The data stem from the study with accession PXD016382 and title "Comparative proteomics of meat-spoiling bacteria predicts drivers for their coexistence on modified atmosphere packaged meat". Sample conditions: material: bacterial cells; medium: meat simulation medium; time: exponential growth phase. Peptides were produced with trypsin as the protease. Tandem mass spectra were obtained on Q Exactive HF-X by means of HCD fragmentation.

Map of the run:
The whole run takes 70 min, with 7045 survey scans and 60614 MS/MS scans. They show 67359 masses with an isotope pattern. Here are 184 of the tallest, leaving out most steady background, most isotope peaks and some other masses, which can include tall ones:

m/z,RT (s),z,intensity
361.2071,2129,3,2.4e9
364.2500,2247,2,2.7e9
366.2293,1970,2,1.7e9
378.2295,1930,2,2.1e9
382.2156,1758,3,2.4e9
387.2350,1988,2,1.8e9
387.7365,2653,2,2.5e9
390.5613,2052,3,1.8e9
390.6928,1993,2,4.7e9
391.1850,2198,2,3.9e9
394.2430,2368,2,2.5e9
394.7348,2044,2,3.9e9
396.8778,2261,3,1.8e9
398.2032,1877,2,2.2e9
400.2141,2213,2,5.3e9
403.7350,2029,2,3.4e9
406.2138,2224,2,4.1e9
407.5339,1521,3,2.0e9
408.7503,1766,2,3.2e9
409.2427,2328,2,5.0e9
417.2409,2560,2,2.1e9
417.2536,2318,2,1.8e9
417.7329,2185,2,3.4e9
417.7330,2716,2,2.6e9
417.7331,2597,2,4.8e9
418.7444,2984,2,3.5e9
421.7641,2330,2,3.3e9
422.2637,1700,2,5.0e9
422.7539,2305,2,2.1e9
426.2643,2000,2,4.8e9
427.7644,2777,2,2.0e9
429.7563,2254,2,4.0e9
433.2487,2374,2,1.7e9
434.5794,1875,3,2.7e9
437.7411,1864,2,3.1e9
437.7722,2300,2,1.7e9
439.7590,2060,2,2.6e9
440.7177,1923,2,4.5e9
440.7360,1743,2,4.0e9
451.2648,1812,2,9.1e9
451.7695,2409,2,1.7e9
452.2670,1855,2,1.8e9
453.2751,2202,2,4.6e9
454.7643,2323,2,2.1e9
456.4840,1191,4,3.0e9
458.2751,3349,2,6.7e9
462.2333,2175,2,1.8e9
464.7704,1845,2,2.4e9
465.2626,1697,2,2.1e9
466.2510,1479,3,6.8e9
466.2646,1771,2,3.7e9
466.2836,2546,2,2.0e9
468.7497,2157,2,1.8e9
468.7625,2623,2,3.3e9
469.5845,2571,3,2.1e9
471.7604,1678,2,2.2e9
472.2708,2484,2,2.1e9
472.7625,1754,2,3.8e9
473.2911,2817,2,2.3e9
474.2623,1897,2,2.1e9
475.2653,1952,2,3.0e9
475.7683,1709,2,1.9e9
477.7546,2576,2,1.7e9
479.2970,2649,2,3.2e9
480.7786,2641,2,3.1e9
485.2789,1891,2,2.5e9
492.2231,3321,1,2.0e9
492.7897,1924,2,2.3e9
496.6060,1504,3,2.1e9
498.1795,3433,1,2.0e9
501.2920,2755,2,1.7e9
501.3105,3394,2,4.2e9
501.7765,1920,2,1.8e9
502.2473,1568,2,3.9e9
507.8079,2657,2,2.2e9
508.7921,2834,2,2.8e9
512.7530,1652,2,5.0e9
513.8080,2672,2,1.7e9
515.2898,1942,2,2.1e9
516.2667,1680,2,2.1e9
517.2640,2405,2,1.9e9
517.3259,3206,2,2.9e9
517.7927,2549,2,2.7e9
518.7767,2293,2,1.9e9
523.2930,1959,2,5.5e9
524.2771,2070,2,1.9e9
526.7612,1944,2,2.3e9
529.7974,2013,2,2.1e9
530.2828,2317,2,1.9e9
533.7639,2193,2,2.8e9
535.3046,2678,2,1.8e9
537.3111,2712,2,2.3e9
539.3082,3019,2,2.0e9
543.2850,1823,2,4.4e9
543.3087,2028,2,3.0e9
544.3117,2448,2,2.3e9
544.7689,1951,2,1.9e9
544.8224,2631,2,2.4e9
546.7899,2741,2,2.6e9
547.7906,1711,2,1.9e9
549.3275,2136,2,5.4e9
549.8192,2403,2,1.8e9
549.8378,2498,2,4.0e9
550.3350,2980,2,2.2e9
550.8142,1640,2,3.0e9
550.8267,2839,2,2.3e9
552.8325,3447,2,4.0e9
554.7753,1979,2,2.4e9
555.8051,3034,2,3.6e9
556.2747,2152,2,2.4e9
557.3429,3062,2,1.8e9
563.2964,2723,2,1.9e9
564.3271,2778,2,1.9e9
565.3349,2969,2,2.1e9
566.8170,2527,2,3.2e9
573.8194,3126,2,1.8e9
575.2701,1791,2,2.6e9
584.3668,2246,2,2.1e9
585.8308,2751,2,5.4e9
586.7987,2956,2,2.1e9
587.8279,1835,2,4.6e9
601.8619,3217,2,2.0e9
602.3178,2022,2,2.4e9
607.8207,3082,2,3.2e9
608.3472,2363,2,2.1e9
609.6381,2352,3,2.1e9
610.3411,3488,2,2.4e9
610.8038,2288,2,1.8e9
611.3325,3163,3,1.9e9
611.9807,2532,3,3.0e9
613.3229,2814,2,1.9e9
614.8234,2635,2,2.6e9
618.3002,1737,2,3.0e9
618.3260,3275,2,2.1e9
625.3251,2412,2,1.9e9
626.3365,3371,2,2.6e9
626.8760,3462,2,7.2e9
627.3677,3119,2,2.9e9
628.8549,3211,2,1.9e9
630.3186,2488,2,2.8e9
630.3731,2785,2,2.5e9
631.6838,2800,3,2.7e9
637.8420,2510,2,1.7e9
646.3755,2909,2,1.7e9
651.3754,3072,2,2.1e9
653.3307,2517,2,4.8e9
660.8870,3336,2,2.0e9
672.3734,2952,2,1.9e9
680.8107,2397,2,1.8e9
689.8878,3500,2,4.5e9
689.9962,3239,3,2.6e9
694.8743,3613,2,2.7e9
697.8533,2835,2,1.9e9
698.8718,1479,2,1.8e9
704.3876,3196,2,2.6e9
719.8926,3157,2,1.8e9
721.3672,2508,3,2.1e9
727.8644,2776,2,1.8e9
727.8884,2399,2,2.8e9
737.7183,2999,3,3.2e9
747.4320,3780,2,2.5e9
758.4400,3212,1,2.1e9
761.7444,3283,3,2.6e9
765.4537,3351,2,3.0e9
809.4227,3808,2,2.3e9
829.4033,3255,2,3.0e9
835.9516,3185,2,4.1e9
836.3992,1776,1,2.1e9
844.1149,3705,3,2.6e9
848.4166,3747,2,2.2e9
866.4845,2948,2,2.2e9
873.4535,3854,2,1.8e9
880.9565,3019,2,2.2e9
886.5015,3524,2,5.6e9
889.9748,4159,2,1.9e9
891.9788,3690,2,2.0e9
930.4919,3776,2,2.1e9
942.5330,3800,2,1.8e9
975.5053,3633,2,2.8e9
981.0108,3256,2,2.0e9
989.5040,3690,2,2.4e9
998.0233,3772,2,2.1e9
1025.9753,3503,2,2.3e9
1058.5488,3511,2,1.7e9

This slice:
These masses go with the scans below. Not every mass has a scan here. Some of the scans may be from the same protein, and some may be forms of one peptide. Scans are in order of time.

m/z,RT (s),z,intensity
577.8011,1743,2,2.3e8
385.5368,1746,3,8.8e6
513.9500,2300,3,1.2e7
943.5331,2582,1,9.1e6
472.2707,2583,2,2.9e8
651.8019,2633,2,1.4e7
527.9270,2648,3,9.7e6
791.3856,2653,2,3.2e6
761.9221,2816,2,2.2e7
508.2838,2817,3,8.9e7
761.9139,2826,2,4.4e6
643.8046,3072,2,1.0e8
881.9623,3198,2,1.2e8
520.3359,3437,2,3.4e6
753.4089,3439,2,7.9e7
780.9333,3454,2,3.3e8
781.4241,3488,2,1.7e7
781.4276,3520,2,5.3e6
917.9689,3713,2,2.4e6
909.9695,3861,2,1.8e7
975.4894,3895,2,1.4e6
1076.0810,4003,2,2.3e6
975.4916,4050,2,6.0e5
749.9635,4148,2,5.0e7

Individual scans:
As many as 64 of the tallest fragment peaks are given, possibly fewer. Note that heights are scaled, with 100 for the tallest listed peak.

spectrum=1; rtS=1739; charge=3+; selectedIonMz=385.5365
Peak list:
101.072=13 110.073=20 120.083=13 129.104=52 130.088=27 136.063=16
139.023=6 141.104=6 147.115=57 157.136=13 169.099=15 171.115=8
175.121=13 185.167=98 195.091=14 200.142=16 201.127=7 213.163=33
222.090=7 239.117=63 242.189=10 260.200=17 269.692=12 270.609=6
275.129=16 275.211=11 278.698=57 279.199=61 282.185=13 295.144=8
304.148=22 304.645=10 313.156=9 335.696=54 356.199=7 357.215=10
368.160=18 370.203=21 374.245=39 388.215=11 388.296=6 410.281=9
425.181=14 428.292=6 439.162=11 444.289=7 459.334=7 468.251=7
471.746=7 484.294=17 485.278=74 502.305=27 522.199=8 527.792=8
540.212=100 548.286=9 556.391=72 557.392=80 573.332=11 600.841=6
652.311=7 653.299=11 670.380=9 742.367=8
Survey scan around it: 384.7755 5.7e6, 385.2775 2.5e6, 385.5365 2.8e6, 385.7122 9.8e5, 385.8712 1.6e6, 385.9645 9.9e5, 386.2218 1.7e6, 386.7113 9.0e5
Rank 1: THEGDLQNLK
How sure: 0.99
Next best: nothing close
Fragment assignments: {"b5": 540.212, "y4-NH3": 485.278, "b2": 239.117, "y1": 147.115, "y1-H2O": 129.104, "y3": 374.245, "y1-NH3": 130.088, "y4": 502.305, "imm. H": 110.073, "b3": 368.160, "y4-H2O": 484.294, "y2": 260.200, "b4": 425.181, "imm. Q": 101.072, "b6": 653.299, "internal HEGD": 439.162, "y2-H2O": 242.189, "y3-NH3": 357.215, "b5-H2O": 522.199, "internal LQN": 356.199, "b5++": 270.609}

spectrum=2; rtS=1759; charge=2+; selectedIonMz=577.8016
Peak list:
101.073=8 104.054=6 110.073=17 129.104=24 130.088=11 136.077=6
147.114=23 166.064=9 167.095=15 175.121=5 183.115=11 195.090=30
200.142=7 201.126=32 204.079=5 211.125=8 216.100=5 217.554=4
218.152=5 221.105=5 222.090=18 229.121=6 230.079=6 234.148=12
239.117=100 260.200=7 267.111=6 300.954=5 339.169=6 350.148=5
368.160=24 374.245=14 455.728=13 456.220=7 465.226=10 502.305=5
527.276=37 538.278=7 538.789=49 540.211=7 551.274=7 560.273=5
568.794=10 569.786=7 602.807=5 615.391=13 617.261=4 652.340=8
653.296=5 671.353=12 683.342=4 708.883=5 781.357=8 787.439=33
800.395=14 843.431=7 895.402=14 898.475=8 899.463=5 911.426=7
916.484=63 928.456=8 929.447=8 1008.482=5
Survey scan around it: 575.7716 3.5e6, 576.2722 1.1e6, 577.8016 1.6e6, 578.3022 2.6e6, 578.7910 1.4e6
Same neutral mass as scan 1, in a different charge state and at about the same time. The peaks in common include that scan's b2, b3, b5, b6, y1, y2, y3 and y4.
Rank 1: THEGDLQNLK
How sure: 0.99
Next best: nothing close
Fragment assignments: {"b2": 239.117, "y8": 916.484, "y9++": 527.276, "y7": 787.439, "internal DL-CO": 201.126, "y1-H2O": 129.104, "b3": 368.160, "y1": 147.114, "imm. H": 110.073, "y3": 374.245, "b8": 895.402, "y5": 615.391, "y1-NH3": 130.088, "p-H2O++": 568.794, "b7": 781.357, "imm. Q": 101.073, "y8-H2O": 898.475, "y2": 260.200, "b5": 540.211, "internal DL": 229.121, "internal HE": 267.111, "b2-H2O": 221.105, "y8-NH3": 899.463, "y4": 502.305, "b3-H2O": 350.148, "b9": 1008.482, "b6": 653.296}

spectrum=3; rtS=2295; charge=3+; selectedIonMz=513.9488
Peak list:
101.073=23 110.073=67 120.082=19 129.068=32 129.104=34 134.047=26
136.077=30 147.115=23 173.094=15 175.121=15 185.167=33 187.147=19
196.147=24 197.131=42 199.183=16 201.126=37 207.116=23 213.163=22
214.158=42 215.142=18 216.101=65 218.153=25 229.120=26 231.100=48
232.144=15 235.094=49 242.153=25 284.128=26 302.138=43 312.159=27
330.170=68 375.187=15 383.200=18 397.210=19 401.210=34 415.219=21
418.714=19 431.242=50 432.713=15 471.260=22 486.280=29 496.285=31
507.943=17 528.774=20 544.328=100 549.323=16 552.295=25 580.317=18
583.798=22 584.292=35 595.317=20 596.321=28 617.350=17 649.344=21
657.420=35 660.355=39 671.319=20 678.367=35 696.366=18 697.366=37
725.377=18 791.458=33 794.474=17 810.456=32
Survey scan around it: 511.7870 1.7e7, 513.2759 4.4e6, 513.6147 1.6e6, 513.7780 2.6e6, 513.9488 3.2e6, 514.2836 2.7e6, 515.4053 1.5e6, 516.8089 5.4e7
Rank 1: QIIQDM(+15.99)HILAQGR picked at isotope +1
How sure: 0.98
Next best: nothing close
Fragment assignments: {"y5": 544.328, "imm. H": 110.073, "y4": 431.242, "a2": 214.158, "y10-NH3++": 584.292, "y6": 657.420, "b2": 242.153, "a1": 101.073, "y8++": 471.260, "y10-H2O++": 583.798, "y11++": 649.344, "y9++": 528.774, "b5-H2O": 580.317, "y11-CH4SO++": 617.350, "p-NH3+++": 507.943, "y7": 794.474, "y1": 175.121, "y2": 232.144, "b7-H2O++": 432.713}

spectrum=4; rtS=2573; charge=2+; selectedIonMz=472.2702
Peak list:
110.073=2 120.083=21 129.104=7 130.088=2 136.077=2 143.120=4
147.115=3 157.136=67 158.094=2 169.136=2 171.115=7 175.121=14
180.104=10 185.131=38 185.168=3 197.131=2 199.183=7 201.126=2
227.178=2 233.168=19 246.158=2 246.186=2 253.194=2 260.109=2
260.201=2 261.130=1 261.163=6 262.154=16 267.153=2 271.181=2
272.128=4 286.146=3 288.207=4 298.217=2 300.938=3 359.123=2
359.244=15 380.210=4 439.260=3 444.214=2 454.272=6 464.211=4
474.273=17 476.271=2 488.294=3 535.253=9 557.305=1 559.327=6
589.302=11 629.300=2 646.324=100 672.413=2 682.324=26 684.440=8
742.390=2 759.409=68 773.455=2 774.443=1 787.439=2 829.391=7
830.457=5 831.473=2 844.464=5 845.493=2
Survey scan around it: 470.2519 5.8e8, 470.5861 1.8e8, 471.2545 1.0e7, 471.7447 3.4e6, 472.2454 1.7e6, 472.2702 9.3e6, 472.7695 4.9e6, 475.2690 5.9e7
Rank 1: ALIGDDALR
How sure: 0.99
Next best: nothing close
Fragment assignments: {"y6": 646.324, "y7": 759.409, "a2": 157.136, "b2": 185.131, "y4": 474.273, "y3": 359.244, "y1": 175.121, "y5": 589.302, "internal LI-CO": 199.183, "internal IG": 171.115, "internal IG-CO": 143.120, "y7++": 380.210, "y2": 288.207, "y5-H2O++": 286.146, "y1-NH3": 158.094, "y6-NH3": 629.300, "y2-NH3": 271.181, "internal LI": 227.178, "internal GDDA": 359.123, "b3": 298.217}

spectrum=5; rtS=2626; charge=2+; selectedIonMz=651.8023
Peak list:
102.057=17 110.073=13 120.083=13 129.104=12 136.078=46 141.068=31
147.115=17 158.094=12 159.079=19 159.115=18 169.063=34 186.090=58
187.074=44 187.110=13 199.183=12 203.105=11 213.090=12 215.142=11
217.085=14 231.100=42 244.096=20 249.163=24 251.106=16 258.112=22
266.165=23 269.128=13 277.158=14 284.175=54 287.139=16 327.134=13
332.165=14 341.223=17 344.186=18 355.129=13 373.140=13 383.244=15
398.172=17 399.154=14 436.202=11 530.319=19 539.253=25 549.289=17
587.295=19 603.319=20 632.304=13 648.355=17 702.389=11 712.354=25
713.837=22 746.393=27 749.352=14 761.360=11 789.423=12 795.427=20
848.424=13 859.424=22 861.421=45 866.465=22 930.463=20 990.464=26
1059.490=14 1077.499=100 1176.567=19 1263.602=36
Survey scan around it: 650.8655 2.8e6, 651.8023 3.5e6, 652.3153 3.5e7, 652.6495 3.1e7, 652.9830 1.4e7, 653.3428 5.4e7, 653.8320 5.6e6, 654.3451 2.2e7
Rank 1: DAGEAFYLNM(+15.99)R
How sure: 0.99
Next best: nothing close
Fragment assignments: {"imm. Y": 136.078, "b2": 187.074, "b2-H2O": 169.063, "y5": 712.354, "y6": 859.424, "y7-CH4SO": 866.465, "internal AGE": 258.112, "y7": 930.463, "y6-CH4SO": 795.427, "b3": 244.096, "a2": 159.079, "y4": 549.289, "imm. E": 102.057, "y5-CH4SO": 648.355, "b4-H2O": 355.129, "imm. F": 120.083, "b4": 373.140, "y1-NH3": 158.094, "y3": 436.202}
Probably mixed in: ANTEIYSVSEDSEFVHK, charge 3, m/z 652.31; its peaks: y1 147.115, b2 186.090, y2 284.175, b3 287.139, y3 383.244, y4 530.319, y6 746.393, y7 861.421, y8 990.464, y9 1077.499, y10 1176.567, y11 1263.602

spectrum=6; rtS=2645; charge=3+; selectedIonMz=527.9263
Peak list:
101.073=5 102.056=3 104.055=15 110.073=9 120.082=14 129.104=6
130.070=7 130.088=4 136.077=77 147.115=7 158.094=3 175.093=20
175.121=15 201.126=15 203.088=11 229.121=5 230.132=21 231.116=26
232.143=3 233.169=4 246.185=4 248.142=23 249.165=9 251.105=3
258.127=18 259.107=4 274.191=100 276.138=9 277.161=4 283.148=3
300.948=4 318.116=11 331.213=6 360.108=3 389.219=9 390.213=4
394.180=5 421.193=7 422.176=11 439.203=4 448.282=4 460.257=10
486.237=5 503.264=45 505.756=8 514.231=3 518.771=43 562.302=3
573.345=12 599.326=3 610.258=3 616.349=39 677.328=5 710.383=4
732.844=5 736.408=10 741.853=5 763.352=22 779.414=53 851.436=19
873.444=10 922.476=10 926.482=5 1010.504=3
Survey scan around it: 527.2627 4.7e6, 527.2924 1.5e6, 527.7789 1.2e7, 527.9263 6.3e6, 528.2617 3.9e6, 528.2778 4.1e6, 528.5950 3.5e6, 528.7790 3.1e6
Rank 1: VEN(+0.98)DIHYFDTTVK
How sure: 0.95
Next best: nothing close
Fragment assignments: {"imm. Y": 136.077, "a2": 201.126, "imm. F": 120.082, "y7": 873.444, "imm. H": 110.073, "y8++": 505.756, "y1": 147.115, "y1-H2O": 129.104, "y12-H2O++": 732.844, "b2": 229.121, "y12++": 741.853, "y11++": 677.328, "y6": 710.383, "y1-NH3": 130.088, "y4": 448.282, "y2": 246.185, "y8": 1010.504, "y9++": 562.302, "imm. E": 102.056, "internal EN(+0.98)D": 360.108}

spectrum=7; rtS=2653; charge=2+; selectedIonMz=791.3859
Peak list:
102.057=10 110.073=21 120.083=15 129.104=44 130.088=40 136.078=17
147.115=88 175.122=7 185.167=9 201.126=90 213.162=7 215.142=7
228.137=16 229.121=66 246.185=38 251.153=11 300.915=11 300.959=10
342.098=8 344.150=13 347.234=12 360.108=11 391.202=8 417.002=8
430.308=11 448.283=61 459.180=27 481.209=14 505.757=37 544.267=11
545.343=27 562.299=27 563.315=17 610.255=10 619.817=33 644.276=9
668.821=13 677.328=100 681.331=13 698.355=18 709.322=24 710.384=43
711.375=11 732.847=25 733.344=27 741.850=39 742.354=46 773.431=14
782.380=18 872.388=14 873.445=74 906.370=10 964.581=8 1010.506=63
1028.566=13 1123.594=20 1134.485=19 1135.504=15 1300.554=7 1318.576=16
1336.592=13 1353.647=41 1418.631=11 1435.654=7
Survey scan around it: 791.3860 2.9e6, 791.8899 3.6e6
The same neutral mass as scan 6, in a different charge state and at about the same time. Shared peaks include scan 6's y4, y6, y7, y8, y8++, y9++, y11++ and y12++.
Rank 1: VEN(+0.98)DIHYFDTTVK
How sure: 0.99
Next best: nothing close
Fragment assignments: {"y11++": 677.328, "a2": 201.126, "y1": 147.115, "y7": 873.445, "b2": 229.121, "y8": 1010.506, "y4": 448.283, "y12++ isotope": 742.354, "y1-H2O": 129.104, "y6": 710.384, "y11": 1353.647, "y1-NH3": 130.088, "y12++": 741.850, "y2": 246.185, "y8++": 505.757, "y10++": 619.817, "y9++": 562.299, "y12-NH3++": 733.344, "b4": 459.180, "y12-H2O++": 732.847, "b6": 709.322, "imm. H": 110.073, "y9": 1123.594, "b9": 1134.485, "p-H2O++": 782.380, "imm. Y": 136.078, "y5": 563.315, "b11-H2O": 1318.576, "imm. F": 120.083, "b7": 872.388, "internal N(+0.98)DIH": 481.209, "b11": 1336.592, "a6": 681.331, "b3": 344.150, "y11-NH3++": 668.821, "y3": 347.234, "internal EN(+0.98)D": 360.108, "b12-NH3": 1418.631, "internal IH": 251.153, "imm. E": 102.057, "internal EN(+0.98)D-H2O": 342.098, "b12": 1435.654}

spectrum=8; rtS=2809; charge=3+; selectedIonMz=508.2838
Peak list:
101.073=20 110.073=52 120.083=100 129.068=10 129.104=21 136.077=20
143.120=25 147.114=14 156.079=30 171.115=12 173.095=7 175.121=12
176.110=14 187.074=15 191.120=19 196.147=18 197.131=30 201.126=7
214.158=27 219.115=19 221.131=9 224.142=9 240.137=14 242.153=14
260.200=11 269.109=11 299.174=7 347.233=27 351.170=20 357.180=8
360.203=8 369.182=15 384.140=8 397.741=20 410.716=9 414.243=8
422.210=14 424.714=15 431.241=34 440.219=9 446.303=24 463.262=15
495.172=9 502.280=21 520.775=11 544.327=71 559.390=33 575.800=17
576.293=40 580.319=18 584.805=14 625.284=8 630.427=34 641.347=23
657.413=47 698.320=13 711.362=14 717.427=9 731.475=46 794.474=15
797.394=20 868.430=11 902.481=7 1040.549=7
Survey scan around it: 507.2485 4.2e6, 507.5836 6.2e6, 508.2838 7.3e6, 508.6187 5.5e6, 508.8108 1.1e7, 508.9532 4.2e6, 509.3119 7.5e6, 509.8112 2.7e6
Rank 1: QIIQDMHILAQGR
How sure: 0.99
Next best: nothing close
Fragment assignments: {"y5": 544.327, "imm. H": 110.073, "y6": 657.413, "y10-NH3++": 576.293, "y4": 431.241, "a2": 214.158, "y11++": 641.347, "p-H2O+++": 502.280, "y7++": 397.741, "a1": 101.073, "b5-H2O": 580.319, "y10-H2O++": 575.800, "y8++": 463.262, "y7": 794.474, "b7-H2O++": 424.714, "b6-H2O": 711.362, "y10++": 584.805, "b2": 242.153, "y1": 175.121, "internal MH": 269.109, "y9++": 520.775, "b2-H2O": 224.142, "y3": 360.203, "internal DMH": 384.140, "internal IQD": 357.180, "y9": 1040.549}

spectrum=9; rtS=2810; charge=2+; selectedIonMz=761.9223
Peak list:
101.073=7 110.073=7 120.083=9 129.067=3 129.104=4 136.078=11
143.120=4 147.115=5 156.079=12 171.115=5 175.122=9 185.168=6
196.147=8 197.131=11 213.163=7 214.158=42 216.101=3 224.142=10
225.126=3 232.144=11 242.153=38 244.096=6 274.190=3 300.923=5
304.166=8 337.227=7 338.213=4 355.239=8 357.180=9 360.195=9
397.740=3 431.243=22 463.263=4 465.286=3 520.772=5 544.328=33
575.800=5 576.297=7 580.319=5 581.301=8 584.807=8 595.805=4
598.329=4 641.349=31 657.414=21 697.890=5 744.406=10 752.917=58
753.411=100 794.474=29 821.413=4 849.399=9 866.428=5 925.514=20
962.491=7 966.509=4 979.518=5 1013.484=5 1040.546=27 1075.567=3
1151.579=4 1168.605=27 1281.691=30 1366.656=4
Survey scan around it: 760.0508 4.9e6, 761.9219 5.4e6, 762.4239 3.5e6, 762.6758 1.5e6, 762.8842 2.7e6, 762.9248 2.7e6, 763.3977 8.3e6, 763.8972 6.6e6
The same neutral mass as scan 8, at another charge and at about the same time. Shared peaks include that scan's y6, y7, y7++, y8++, y9, y9++, y10++ and y11++.
Rank 1: QIIQDMHILAQGR
How sure: 0.99
Next best: nothing close
Fragment assignments: {"p-NH3++": 753.411, "p-H2O++": 752.917, "a2": 214.158, "b2": 242.153, "y5": 544.328, "y11++": 641.349, "y11": 1281.691, "y7": 794.474, "y10": 1168.605, "y9": 1040.546, "y4": 431.243, "y6": 657.414, "y8": 925.514, "y2": 232.144, "b2-H2O": 224.142, "b7-NH3": 849.399, "internal IQD": 357.180, "y1": 175.122, "b3": 355.239, "y10++": 584.807, "b5-NH3": 581.301, "b8-NH3": 962.491, "imm. H": 110.073, "b3-H2O": 337.227, "a1": 101.073, "y10-NH3++": 576.297, "internal QD": 244.096, "b5-H2O": 580.319, "b8": 979.518, "b7": 866.428, "y9++": 520.772, "y12++": 697.890, "y10-H2O++": 575.800, "y10-NH3": 1151.579, "y8++": 463.263, "b5": 598.329, "b3-NH3": 338.213, "b9-NH3": 1075.567, "b2-NH3": 225.126, "internal QD-CO": 216.101, "y7++": 397.740, "b4-H2O": 465.286}

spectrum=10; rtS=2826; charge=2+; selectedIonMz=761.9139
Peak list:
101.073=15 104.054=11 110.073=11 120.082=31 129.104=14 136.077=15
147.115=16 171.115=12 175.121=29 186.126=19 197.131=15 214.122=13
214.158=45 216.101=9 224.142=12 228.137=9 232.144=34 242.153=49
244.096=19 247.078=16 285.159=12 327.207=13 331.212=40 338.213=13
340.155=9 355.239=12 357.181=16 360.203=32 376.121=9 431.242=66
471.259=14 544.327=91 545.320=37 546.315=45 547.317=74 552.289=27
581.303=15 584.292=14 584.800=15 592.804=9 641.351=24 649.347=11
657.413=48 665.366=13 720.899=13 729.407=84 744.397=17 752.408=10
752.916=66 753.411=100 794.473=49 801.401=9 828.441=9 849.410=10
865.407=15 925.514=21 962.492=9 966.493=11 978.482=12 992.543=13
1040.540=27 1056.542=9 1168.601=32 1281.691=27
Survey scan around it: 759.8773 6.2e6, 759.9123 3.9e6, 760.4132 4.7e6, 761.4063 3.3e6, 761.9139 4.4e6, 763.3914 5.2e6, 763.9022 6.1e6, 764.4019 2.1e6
Same neutral mass as scan 8, at another charge and at about the same time. The peaks in common include that scan's y3, y4, y5, y6, y7, y9, y10++ and y11++.
Rank 1: QIIQDMHILAQGR
How sure: 0.90
Next best: nothing close
Fragment assignments: {"p-NH3++": 753.411, "y5": 544.327, "p-H2O++": 752.916, "y4": 431.242, "y7": 794.473, "b2": 242.153, "y6": 657.413, "a2": 214.158, "y2": 232.144, "y10": 1168.601, "y3": 360.203, "y1": 175.121, "y11": 1281.691, "y9": 1040.540, "y11++": 641.351, "y8": 925.514, "internal QD": 244.096, "internal IQD": 357.181, "internal DM": 247.078, "y10++": 584.800, "a1": 101.073, "b5-NH3": 581.303, "b3-NH3": 338.213, "b3": 355.239, "b2-H2O": 224.142, "imm. M": 104.054, "imm. H": 110.073, "b7-NH3": 849.410, "b8-NH3": 962.492, "internal QD-CO": 216.101}

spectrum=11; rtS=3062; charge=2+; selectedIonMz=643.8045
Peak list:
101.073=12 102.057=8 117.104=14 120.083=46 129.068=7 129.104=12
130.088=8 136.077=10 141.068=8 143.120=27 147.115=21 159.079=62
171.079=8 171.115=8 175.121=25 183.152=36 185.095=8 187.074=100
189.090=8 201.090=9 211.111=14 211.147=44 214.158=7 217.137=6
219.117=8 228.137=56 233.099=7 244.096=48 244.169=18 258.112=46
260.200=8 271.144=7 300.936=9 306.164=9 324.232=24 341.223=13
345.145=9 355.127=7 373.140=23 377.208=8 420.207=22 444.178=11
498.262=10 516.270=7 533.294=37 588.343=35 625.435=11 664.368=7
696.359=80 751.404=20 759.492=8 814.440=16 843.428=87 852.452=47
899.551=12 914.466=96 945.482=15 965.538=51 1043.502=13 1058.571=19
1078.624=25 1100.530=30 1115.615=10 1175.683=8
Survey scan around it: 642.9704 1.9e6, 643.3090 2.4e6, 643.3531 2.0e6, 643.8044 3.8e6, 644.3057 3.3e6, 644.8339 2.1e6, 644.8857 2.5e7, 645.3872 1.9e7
Against scan 5, this peptide measures about 16.00 Da lighter. Recurring here: scan 5's b2, b3 and b4. Moved by the same mass: scan 5's y3 to 420.207, y4 to 533.294, y5 to 696.359, y6 to 843.428, y7 to 914.466.
Rank 1: DAGEAFYLNMR
How sure: 0.99
Next best: nothing close
Fragment assignments: {"b2": 187.074, "y7": 914.466, "y6": 843.428, "y5": 696.359, "a2": 159.079, "internal LN": 228.137, "b3": 244.096, "internal AGE": 258.112, "imm. F": 120.083, "y4": 533.294, "y9": 1100.530, "y1": 175.121, "b4": 373.140, "y3": 420.207, "y8": 1043.502, "internal AG-CO": 101.073, "b5": 444.178, "imm. Y": 136.077, "y2": 306.164, "a4": 345.145, "internal EA": 201.090, "internal AF": 219.117, "imm. E": 102.057, "internal AG": 129.068, "b4-H2O": 355.127, "y4-NH3": 516.270}

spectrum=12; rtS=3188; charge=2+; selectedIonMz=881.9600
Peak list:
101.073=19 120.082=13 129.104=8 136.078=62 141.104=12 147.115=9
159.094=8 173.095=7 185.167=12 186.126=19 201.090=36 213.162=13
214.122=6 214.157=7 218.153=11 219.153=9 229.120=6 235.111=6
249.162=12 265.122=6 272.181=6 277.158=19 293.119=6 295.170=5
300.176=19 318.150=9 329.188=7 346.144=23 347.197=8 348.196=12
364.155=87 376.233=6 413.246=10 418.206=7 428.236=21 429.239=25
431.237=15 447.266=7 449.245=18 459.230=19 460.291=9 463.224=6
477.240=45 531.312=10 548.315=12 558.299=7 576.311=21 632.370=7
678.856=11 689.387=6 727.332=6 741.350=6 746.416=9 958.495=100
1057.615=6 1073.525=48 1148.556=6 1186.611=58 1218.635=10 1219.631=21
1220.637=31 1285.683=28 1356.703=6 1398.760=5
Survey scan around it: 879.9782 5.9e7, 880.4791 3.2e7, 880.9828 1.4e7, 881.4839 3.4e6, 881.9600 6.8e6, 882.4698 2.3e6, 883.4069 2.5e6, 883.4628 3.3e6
Rank 1: EAYLVLDPDNTALEAK picked at isotope +1
How sure: 0.99
Next best: nothing close
Fragment assignments: {"y9": 958.495, "b3": 364.155, "imm. Y": 136.078, "y11": 1186.611, "y10": 1073.525, "b4": 477.240, "b2": 201.090, "y12": 1285.683, "b3-H2O": 346.144, "b5": 576.311, "b4-H2O": 459.230, "internal YL": 277.158, "a4": 449.245, "internal LV": 213.162, "internal AYL": 348.196, "internal LV-CO": 185.167, "internal YL-CO": 249.162, "a5": 548.315, "y2": 218.153, "y7": 746.416, "y1": 147.115, "y3": 347.197, "y1-H2O": 129.104, "y6": 632.370, "a2": 173.095, "b5-H2O": 558.299, "y3-H2O": 329.188, "internal AYLV": 447.266, "internal LD": 229.120, "internal AY": 235.111, "y13": 1398.760}

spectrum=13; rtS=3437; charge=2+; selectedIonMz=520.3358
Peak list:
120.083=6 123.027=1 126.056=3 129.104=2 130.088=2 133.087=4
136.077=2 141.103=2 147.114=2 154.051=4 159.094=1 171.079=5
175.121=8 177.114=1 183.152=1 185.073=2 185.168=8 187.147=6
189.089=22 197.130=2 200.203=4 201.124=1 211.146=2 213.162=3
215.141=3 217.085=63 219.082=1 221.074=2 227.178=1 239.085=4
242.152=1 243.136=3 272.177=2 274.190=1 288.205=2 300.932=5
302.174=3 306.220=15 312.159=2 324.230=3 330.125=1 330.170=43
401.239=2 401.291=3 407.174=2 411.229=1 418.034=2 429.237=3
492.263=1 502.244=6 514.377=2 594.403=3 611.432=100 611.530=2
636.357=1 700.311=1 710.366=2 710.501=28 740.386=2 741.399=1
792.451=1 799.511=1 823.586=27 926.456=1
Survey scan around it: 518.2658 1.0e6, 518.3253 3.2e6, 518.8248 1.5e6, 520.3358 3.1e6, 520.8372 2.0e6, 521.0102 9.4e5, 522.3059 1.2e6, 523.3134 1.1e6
Rank 1: SEIVPLLLR
How sure: 0.99
Next best: nothing close
Fragment assignments: {"y5": 611.432, "b2": 217.085, "b3": 330.170, "y6": 710.501, "y7": 823.586, "a2": 189.089, "y5++": 306.220, "y1": 175.121, "internal IV-CO": 185.168, "a3": 302.174, "internal IV": 213.162, "y3": 401.291, "y5-NH3": 594.403, "internal EI-CO": 215.141, "internal PLL": 324.230, "internal EI": 243.136, "b4": 429.237, "y2": 288.205, "y4": 514.377, "internal PL": 211.146, "b3-H2O": 312.159, "internal VP": 197.130, "internal LL": 227.178, "b4-H2O": 411.229, "internal PL-CO": 183.152}

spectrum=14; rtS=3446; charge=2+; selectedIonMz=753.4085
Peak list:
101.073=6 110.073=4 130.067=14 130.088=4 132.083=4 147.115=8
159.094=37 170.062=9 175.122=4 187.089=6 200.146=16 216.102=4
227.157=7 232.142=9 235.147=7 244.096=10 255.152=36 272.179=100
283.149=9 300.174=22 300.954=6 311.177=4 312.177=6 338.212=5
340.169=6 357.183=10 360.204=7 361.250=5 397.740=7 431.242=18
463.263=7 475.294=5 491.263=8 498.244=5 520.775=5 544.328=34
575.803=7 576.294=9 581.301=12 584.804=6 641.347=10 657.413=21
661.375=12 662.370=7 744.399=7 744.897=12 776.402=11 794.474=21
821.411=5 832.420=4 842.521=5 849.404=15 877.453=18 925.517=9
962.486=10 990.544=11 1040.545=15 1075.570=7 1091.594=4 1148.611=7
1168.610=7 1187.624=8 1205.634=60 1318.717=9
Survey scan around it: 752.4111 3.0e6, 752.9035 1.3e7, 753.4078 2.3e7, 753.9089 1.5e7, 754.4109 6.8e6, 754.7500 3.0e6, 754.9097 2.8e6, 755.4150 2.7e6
Against scan 10, this peptide measures about 17.01 Da lighter. The peaks in common include scan 10's y5, y6, y7, y8, y9, y10, y10++ and y11++.
Rank 1: (-17.03)-QIIQDMHILAQGR
How sure: 0.99
Next best: nothing close
Fragment assignments: {"y5": 544.328, "y7": 794.474, "y6": 657.413, "y4": 431.242, "y9": 1040.545, "b7": 849.404, "p-NH3++": 744.897, "b5": 581.301, "b8": 962.486, "internal IQD": 357.183, "y11++": 641.347, "y10-NH3++": 576.294, "y8": 925.517, "y2": 232.142, "y10": 1168.610, "y7++": 397.740, "p-H2O++": 744.399, "y3": 360.204, "b9": 1075.570, "y8++": 463.263, "y10-H2O++": 575.803, "imm. Q": 101.073, "y10++": 584.804, "a7": 821.411, "y9++": 520.775, "b3": 338.212, "imm. H": 110.073, "y1": 175.122}

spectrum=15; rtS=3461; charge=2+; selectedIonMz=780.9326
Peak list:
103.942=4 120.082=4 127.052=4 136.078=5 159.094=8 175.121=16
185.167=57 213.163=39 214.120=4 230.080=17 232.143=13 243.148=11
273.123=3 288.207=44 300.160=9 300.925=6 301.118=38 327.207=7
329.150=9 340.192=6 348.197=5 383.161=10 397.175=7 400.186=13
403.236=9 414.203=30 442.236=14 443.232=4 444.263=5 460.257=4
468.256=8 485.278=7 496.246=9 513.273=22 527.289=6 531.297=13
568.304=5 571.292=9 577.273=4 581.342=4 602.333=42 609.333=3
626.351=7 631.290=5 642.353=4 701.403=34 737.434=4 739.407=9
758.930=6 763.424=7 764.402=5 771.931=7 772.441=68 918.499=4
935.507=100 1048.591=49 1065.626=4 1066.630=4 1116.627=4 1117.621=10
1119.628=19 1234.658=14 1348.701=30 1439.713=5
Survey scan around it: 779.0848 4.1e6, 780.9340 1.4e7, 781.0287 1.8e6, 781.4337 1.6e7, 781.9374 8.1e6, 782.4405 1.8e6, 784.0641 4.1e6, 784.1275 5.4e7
Rank 1: IVNDALYAVAQDLR
How sure: 0.99
Next best: nothing close
Fragment assignments: {"y8": 935.507, "y7": 772.441, "a2": 185.167, "y9": 1048.591, "y2": 288.207, "y5": 602.333, "b2": 213.163, "internal NDA": 301.118, "y6": 701.403, "y12": 1348.701, "internal NDAL": 414.203, "b5": 513.273, "y10": 1119.628, "internal ND": 230.080, "y1": 175.121, "b4": 442.236, "y11": 1234.658, "internal VNDA": 400.186, "y4": 531.297, "internal VND": 329.150, "b5-NH3": 496.246, "y3": 403.236, "internal DAL": 300.160, "y8++": 468.256, "a5": 485.278, "b3": 327.207, "p-H2O++": 771.931, "imm. Y": 136.078, "internal ALY": 348.197, "internal VN": 214.120, "b6-NH3": 609.333}

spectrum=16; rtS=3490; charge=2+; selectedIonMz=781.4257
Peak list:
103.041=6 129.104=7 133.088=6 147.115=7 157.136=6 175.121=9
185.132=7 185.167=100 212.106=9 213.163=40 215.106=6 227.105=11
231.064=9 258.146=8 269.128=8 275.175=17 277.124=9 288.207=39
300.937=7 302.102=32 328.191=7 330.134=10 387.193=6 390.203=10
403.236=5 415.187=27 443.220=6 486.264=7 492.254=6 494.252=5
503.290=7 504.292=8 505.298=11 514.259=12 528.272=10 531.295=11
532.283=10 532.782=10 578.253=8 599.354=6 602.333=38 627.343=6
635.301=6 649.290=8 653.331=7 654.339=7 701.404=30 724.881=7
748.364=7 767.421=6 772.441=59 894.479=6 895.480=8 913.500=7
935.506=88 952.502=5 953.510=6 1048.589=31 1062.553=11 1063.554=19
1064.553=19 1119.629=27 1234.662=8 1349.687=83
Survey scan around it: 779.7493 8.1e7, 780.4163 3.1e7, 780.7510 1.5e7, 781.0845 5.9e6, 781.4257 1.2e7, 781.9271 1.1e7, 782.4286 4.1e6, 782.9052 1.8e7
Against scan 15, this peptide measures about 0.99 Da heavier. The peaks in common include that scan's y4, y5, y6, y7, y8, y9, y10 and y11. Shifted by that mass: scan 15's b3 to 328.191, b4 to 443.220, b5 to 514.259, y12 to 1349.687.
Rank 1: IVN(+0.98)DALYAVAQDLR
How sure: 0.99
Next best: nothing close
Fragment assignments: {"a2": 185.167, "y8": 935.506, "y12": 1349.687, "y7": 772.441, "b2": 213.163, "y2": 288.207, "y5": 602.333, "internal N(+0.98)DA": 302.102, "y9": 1048.589, "y6": 701.404, "y10": 1119.629, "internal N(+0.98)DAL": 415.187, "b5": 514.259, "y4": 531.295, "internal VN(+0.98)D": 330.134, "internal N(+0.98)D": 231.064, "y1": 175.121, "y11": 1234.662, "a5": 486.264, "internal AL": 185.132, "y13++": 724.881, "b3": 328.191, "b4": 443.220, "b6": 627.343, "internal VN(+0.98)": 215.106, "internal AL-CO": 157.136, "y3": 403.236}

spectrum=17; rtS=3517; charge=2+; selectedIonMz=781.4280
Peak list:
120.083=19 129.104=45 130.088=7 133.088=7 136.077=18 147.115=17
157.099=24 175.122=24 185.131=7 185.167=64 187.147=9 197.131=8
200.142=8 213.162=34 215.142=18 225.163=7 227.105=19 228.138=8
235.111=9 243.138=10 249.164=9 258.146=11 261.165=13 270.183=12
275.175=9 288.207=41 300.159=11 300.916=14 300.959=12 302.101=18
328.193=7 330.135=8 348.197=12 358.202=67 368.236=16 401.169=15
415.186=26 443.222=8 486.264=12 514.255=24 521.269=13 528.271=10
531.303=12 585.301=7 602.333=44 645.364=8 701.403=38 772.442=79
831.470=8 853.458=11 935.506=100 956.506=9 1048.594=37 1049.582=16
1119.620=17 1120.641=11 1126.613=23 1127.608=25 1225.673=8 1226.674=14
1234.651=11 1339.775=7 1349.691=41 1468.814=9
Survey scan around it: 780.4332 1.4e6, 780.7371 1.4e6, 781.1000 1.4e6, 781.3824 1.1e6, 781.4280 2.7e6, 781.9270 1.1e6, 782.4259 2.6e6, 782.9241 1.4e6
The same precursor as scan 16 and at about the same time. Shared peaks include that scan's y5, y6, y7, y8, y9, y10, y11 and y12.
Rank 1: IVN(+0.98)DALYAVAQDLR
How sure: 0.99
Next best: nothing close
Fragment assignments: {"y8": 935.506, "y7": 772.442, "a2": 185.167, "y5": 602.333, "y2": 288.207, "y12": 1349.691, "y6": 701.403, "y9": 1048.594, "b2": 213.162, "internal N(+0.98)DAL": 415.186, "y1": 175.122, "b5": 514.255, "imm. Y": 136.077, "internal N(+0.98)DA": 302.101, "y10": 1119.620, "internal VN(+0.98)DA": 401.169, "y4": 531.303, "a5": 486.264, "internal ALY": 348.197, "y11": 1234.651, "internal DAL": 300.159, "internal YA": 235.111, "b4": 443.222, "internal VN(+0.98)D": 330.135, "b3": 328.193, "y5-NH3": 585.301, "internal AL": 185.131}

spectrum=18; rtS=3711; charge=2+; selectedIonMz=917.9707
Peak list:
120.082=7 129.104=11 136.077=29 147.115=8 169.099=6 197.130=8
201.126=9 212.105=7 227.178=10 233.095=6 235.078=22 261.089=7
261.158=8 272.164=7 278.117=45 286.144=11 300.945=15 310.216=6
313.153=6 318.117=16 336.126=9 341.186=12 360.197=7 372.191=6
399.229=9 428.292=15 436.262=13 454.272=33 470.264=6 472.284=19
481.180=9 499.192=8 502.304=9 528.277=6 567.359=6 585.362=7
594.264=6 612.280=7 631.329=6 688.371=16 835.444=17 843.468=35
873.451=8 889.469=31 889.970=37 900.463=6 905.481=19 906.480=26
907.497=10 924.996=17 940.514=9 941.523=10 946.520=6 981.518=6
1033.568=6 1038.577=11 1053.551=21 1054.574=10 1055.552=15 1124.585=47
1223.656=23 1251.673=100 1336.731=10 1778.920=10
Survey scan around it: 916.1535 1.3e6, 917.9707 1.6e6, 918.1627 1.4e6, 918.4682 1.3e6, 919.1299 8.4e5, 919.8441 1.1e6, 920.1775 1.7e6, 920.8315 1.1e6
Rank 1: M(+15.99)STYLVAFAFGELQNK
How sure: 0.99
Next best: nothing close
Fragment assignments: {"y10": 1124.585, "imm. Y": 136.077, "y8": 906.480, "y11": 1223.656, "b2": 235.078, "y9": 1053.551, "y7": 835.444, "b3-H2O": 318.117, "y6": 688.371, "y1-H2O": 129.104, "y12": 1336.731, "y4": 502.304, "b3": 336.126, "b4-H2O": 481.180, "b4": 499.192, "y2": 261.158, "y1": 147.115, "b5": 612.280, "imm. F": 120.082, "y3-NH3": 372.191, "b5-H2O": 594.264}
Probably mixed in: SLLSAIPVPDPEIESLR, charge 2, m/z 918.52; its peaks: b2 201.126, b5 472.284, y7 843.468, y9 1055.552, y11 1251.673

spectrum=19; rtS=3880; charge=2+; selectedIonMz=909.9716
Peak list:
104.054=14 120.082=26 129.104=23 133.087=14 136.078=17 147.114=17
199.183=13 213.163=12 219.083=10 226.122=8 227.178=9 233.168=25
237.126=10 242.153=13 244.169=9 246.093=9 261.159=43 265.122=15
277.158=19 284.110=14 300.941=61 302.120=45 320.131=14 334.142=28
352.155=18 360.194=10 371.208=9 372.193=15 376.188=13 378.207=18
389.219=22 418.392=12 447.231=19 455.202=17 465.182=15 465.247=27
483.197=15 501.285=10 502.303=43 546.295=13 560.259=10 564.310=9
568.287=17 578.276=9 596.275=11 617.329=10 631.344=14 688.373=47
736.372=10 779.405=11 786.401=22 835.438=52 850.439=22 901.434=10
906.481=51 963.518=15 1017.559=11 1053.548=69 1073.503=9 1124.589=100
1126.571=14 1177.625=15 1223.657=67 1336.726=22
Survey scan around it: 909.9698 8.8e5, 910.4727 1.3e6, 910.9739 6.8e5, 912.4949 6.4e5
Relative to scan 18, the neutral mass is about 16.00 Da lighter. The peaks in common include that scan's y4, y6, y7, y8, y9, y10, y11 and y12. Moved by the same mass: that scan's b2 to 219.083, b3 to 320.131, b4 to 483.197, b5 to 596.275.
Rank 1: MSTYLVAFAFGELQNK
How sure: 0.99
Next best: nothing close
Fragment assignments: {"y10": 1124.589, "y9": 1053.548, "y11": 1223.657, "y7": 835.438, "y8": 906.481, "y6": 688.373, "b3-H2O": 302.120, "y4": 502.303, "y2": 261.159, "internal FGE": 334.142, "imm. F": 120.082, "y1-H2O": 129.104, "y12": 1336.726, "y3": 389.219, "internal YL": 277.158, "internal FGEL": 447.231, "internal TYL": 378.207, "internal STY": 352.155, "imm. Y": 136.078, "y1": 147.114, "a4": 455.202, "a5": 568.287, "b4-H2O": 465.182, "y3-NH3": 372.193, "b4": 483.197, "internal TY": 265.122, "b3": 320.131, "imm. M": 104.054, "y5": 631.344, "internal LQ": 242.153, "internal LV": 213.163, "b5": 596.275, "b2": 219.083, "internal TY-CO": 237.126, "internal TYL-H2O": 360.194, "y3-H2O": 371.208, "b5-H2O": 578.276}

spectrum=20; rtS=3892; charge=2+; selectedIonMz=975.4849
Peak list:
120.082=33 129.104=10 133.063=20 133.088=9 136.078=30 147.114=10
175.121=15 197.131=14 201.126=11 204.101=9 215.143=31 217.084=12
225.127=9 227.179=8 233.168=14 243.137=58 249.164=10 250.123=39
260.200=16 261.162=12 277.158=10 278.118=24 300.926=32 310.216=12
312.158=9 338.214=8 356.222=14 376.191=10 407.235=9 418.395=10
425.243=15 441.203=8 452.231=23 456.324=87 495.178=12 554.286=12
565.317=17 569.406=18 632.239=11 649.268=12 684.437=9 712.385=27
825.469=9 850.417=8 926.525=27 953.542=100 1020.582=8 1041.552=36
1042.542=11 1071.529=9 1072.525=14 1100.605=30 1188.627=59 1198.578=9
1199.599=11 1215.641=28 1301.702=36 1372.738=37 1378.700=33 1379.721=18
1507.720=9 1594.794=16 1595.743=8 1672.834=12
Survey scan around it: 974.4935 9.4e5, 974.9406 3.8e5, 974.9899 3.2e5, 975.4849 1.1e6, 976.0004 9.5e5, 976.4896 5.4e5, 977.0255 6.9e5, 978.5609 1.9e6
Rank 1: NYGN(+0.98)QALFDTLFLNYR
How sure: 0.90
Next best: NYGNQ(+0.98)ALFDTLFLNYR - 0.05
Fragment assignments, taking the likeliest candidate: {"y9": 1188.627, "a2": 250.123, "y11": 1372.738, "y10": 1301.702, "y8": 1041.552, "imm. F": 120.082, "imm. Y": 136.078, "y5": 712.385, "y7": 926.525, "b2": 278.118, "y3": 452.231, "y4": 565.317, "b14-H2O": 1594.794, "y1": 175.121, "y14": 1672.834, "b6": 649.268, "b6-NH3": 632.239, "internal LFD": 376.191, "y6": 825.469, "b14-NH3": 1595.743}

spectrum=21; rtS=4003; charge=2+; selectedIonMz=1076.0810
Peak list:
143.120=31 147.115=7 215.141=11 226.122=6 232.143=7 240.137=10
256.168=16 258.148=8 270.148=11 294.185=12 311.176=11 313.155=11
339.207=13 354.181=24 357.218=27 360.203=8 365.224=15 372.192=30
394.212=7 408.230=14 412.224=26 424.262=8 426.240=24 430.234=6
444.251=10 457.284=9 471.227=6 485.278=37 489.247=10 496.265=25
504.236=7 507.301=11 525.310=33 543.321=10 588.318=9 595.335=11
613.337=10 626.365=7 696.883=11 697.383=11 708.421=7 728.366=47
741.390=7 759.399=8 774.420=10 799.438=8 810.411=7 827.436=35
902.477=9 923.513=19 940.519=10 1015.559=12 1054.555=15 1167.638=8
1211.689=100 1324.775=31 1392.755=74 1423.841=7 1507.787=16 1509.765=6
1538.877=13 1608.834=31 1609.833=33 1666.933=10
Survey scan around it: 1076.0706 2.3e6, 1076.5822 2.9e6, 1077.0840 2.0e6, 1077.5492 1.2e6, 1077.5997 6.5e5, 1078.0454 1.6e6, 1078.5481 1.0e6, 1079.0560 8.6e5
Rank 1: AAITSVTDPQLMSQLVMAFK
How sure: 0.99
Next best: nothing close
Fragment assignments: {"y12": 1392.755, "y14 isotope": 1609.833, "b6-H2O": 525.310, "y14": 1608.834, "b4": 357.218, "y4": 496.265, "b5-H2O": 426.240, "y8": 923.513, "b3": 256.168, "y13": 1507.787, "y3": 365.224, "y9": 1054.555, "b4-H2O": 339.207, "y2": 294.185, "y5": 595.335, "y12++ isotope": 697.383, "y12++": 696.883, "b5": 444.251, "b6": 543.321, "b8": 759.399, "y10": 1167.638, "b7-H2O": 626.365, "y1": 147.115, "b8-H2O": 741.390, "y6": 708.421}

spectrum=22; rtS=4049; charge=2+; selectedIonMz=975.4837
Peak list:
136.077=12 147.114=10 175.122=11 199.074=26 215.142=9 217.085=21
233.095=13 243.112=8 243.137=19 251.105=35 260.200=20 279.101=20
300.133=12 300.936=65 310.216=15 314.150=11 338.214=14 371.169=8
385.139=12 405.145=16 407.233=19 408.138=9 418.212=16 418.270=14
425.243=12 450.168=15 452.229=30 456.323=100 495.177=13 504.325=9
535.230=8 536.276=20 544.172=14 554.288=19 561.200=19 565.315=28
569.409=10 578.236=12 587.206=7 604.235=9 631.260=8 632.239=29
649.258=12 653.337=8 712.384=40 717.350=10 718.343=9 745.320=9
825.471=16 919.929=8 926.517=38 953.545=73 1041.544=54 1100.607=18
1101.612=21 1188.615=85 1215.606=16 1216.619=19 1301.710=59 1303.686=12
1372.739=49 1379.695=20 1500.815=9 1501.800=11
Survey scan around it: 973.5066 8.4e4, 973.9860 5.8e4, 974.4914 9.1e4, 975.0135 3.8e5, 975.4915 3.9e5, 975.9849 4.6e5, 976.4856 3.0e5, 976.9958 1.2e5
Same precursor as scan 20, but 3 min later. A modification may sit on another residue here, which would move the fragments between the two sites. Shared peaks include scan 20's y4, y5, y6, y7, y8, y9, y10 and y11.
Rank 1: N(+0.98)YGNQALFDTLFLNYR
How sure: 0.95
Next best: nothing close
Fragment assignments: {"y9": 1188.615, "y10": 1301.710, "y8": 1041.544, "y11": 1372.739, "y5": 712.384, "y7": 926.517, "a2": 251.105, "y3": 452.229, "b6-NH3": 632.239, "y4": 565.315, "internal DT-H2O": 199.074, "internal DT": 217.085, "b2": 279.101, "b5-NH3": 561.200, "y6": 825.471, "b4": 450.168, "b6": 649.258, "imm. Y": 136.077, "internal GNQ": 300.133, "y1": 175.122, "internal NQA": 314.150, "y12": 1500.815, "internal TL": 215.142, "b7-NH3": 745.320, "b6-H2O": 631.260, "internal NQ": 243.112, "internal GNQA": 371.169}

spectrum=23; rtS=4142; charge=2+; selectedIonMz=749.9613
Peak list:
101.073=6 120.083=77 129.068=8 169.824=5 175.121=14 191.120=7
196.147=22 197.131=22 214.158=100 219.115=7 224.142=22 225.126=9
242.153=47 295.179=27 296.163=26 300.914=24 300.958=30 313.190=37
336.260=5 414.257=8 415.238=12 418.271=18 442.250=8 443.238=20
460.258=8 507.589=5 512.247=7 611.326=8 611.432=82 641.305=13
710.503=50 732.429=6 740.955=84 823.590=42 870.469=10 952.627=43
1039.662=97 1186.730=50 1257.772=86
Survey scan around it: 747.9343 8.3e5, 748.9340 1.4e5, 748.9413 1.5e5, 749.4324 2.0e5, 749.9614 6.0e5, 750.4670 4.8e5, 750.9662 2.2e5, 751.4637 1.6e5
Against scan 13, the neutral mass is about 459.25 Da heavier. Shared peaks include scan 13's y1, y5, y6 and y7.
Rank 1: QIAFSEIVPLLLR
How sure: 0.99
Next best: nothing close
Fragment assignments: {"a2": 214.158, "y9": 1039.662, "y11": 1257.772, "p-H2O++": 740.955, "y5": 611.432, "imm. F": 120.083, "y6": 710.503, "y10": 1186.730, "b2": 242.153, "y8": 952.627, "y7": 823.590, "b3": 313.190, "b3-H2O": 295.179, "b3-NH3": 296.163, "internal VP": 197.131, "b2-H2O": 224.142, "b4-NH3": 443.238, "y1": 175.121, "b8-H2O": 870.469, "b2-NH3": 225.126, "b4-H2O": 442.250, "b4": 460.258, "internal AF": 219.115, "internal AF-CO": 191.120, "a1": 101.073}

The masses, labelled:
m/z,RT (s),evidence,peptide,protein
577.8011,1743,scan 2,THEGDLQNLK,Aminopeptidase (A0A9Q3SUZ0)
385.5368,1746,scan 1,THEGDLQNLK,Aminopeptidase (A0A9Q3SUZ0)
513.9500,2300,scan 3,QIIQDM(+15.99)HILAQGR picked at isotope +1,Aminopeptidase (A0A9Q3SUZ0)
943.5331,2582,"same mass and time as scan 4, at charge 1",ALIGDDALR,Aminopeptidase (A0A9Q3SUZ0)
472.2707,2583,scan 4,ALIGDDALR,Aminopeptidase (A0A9Q3SUZ0)
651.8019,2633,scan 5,DAGEAFYLNM(+15.99)R,Aminopeptidase (A0A9Q3SUZ0)
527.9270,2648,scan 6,VEN(+0.98)DIHYFDTTVK,Aminopeptidase (A0A9Q3SUZ0)
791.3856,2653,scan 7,VEN(+0.98)DIHYFDTTVK,Aminopeptidase (A0A9Q3SUZ0)
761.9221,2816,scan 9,QIIQDMHILAQGR,Aminopeptidase (A0A9Q3SUZ0)
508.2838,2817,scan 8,QIIQDMHILAQGR,Aminopeptidase (A0A9Q3SUZ0)
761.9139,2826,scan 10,QIIQDMHILAQGR,Aminopeptidase (A0A9Q3SUZ0)
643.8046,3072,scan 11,DAGEAFYLNMR,Aminopeptidase (A0A9Q3SUZ0)
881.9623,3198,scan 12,EAYLVLDPDNTALEAK picked at isotope +1,Aminopeptidase (A0A9Q3SUZ0)
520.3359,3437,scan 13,SEIVPLLLR,Aminopeptidase (A0A9Q3SUZ0)
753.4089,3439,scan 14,(-17.03)-QIIQDMHILAQGR,Aminopeptidase (A0A9Q3SUZ0)
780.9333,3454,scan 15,IVNDALYAVAQDLR,Aminopeptidase (A0A9Q3SUZ0)
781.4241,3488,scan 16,IVN(+0.98)DALYAVAQDLR,Aminopeptidase (A0A9Q3SUZ0)
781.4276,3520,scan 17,IVN(+0.98)DALYAVAQDLR,Aminopeptidase (A0A9Q3SUZ0)
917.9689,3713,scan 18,M(+15.99)STYLVAFAFGELQNK,Aminopeptidase (A0A9Q3SUZ0)
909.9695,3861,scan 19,MSTYLVAFAFGELQNK,Aminopeptidase (A0A9Q3SUZ0)
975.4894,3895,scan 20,NYGN(+0.98)QALFDTLFLNYR (site uncertain),Aminopeptidase (A0A9Q3SUZ0)
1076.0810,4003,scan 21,AAITSVTDPQLMSQLVMAFK,Aminopeptidase (A0A9Q3SUZ0)
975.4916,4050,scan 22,N(+0.98)YGNQALFDTLFLNYR,Aminopeptidase (A0A9Q3SUZ0)
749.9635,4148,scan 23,QIAFSEIVPLLLR,Aminopeptidase (A0A9Q3SUZ0)

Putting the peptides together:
- Scans 1, 2, 3, 4, 5, 6, 7, 8, 9, 10, 11, 12, 13, 14, 15, 16, 17, 18, 19, 20, 21, 22 and 23: 12 peptides of Aminopeptidase (KIJ12_03465, A0A9Q3SUZ0). These scans cover residues 164-192, 265-280, 388-396, 503-513, 544-569, 577-590, 659-668, 682-697 and 710-729 of its 843 residues.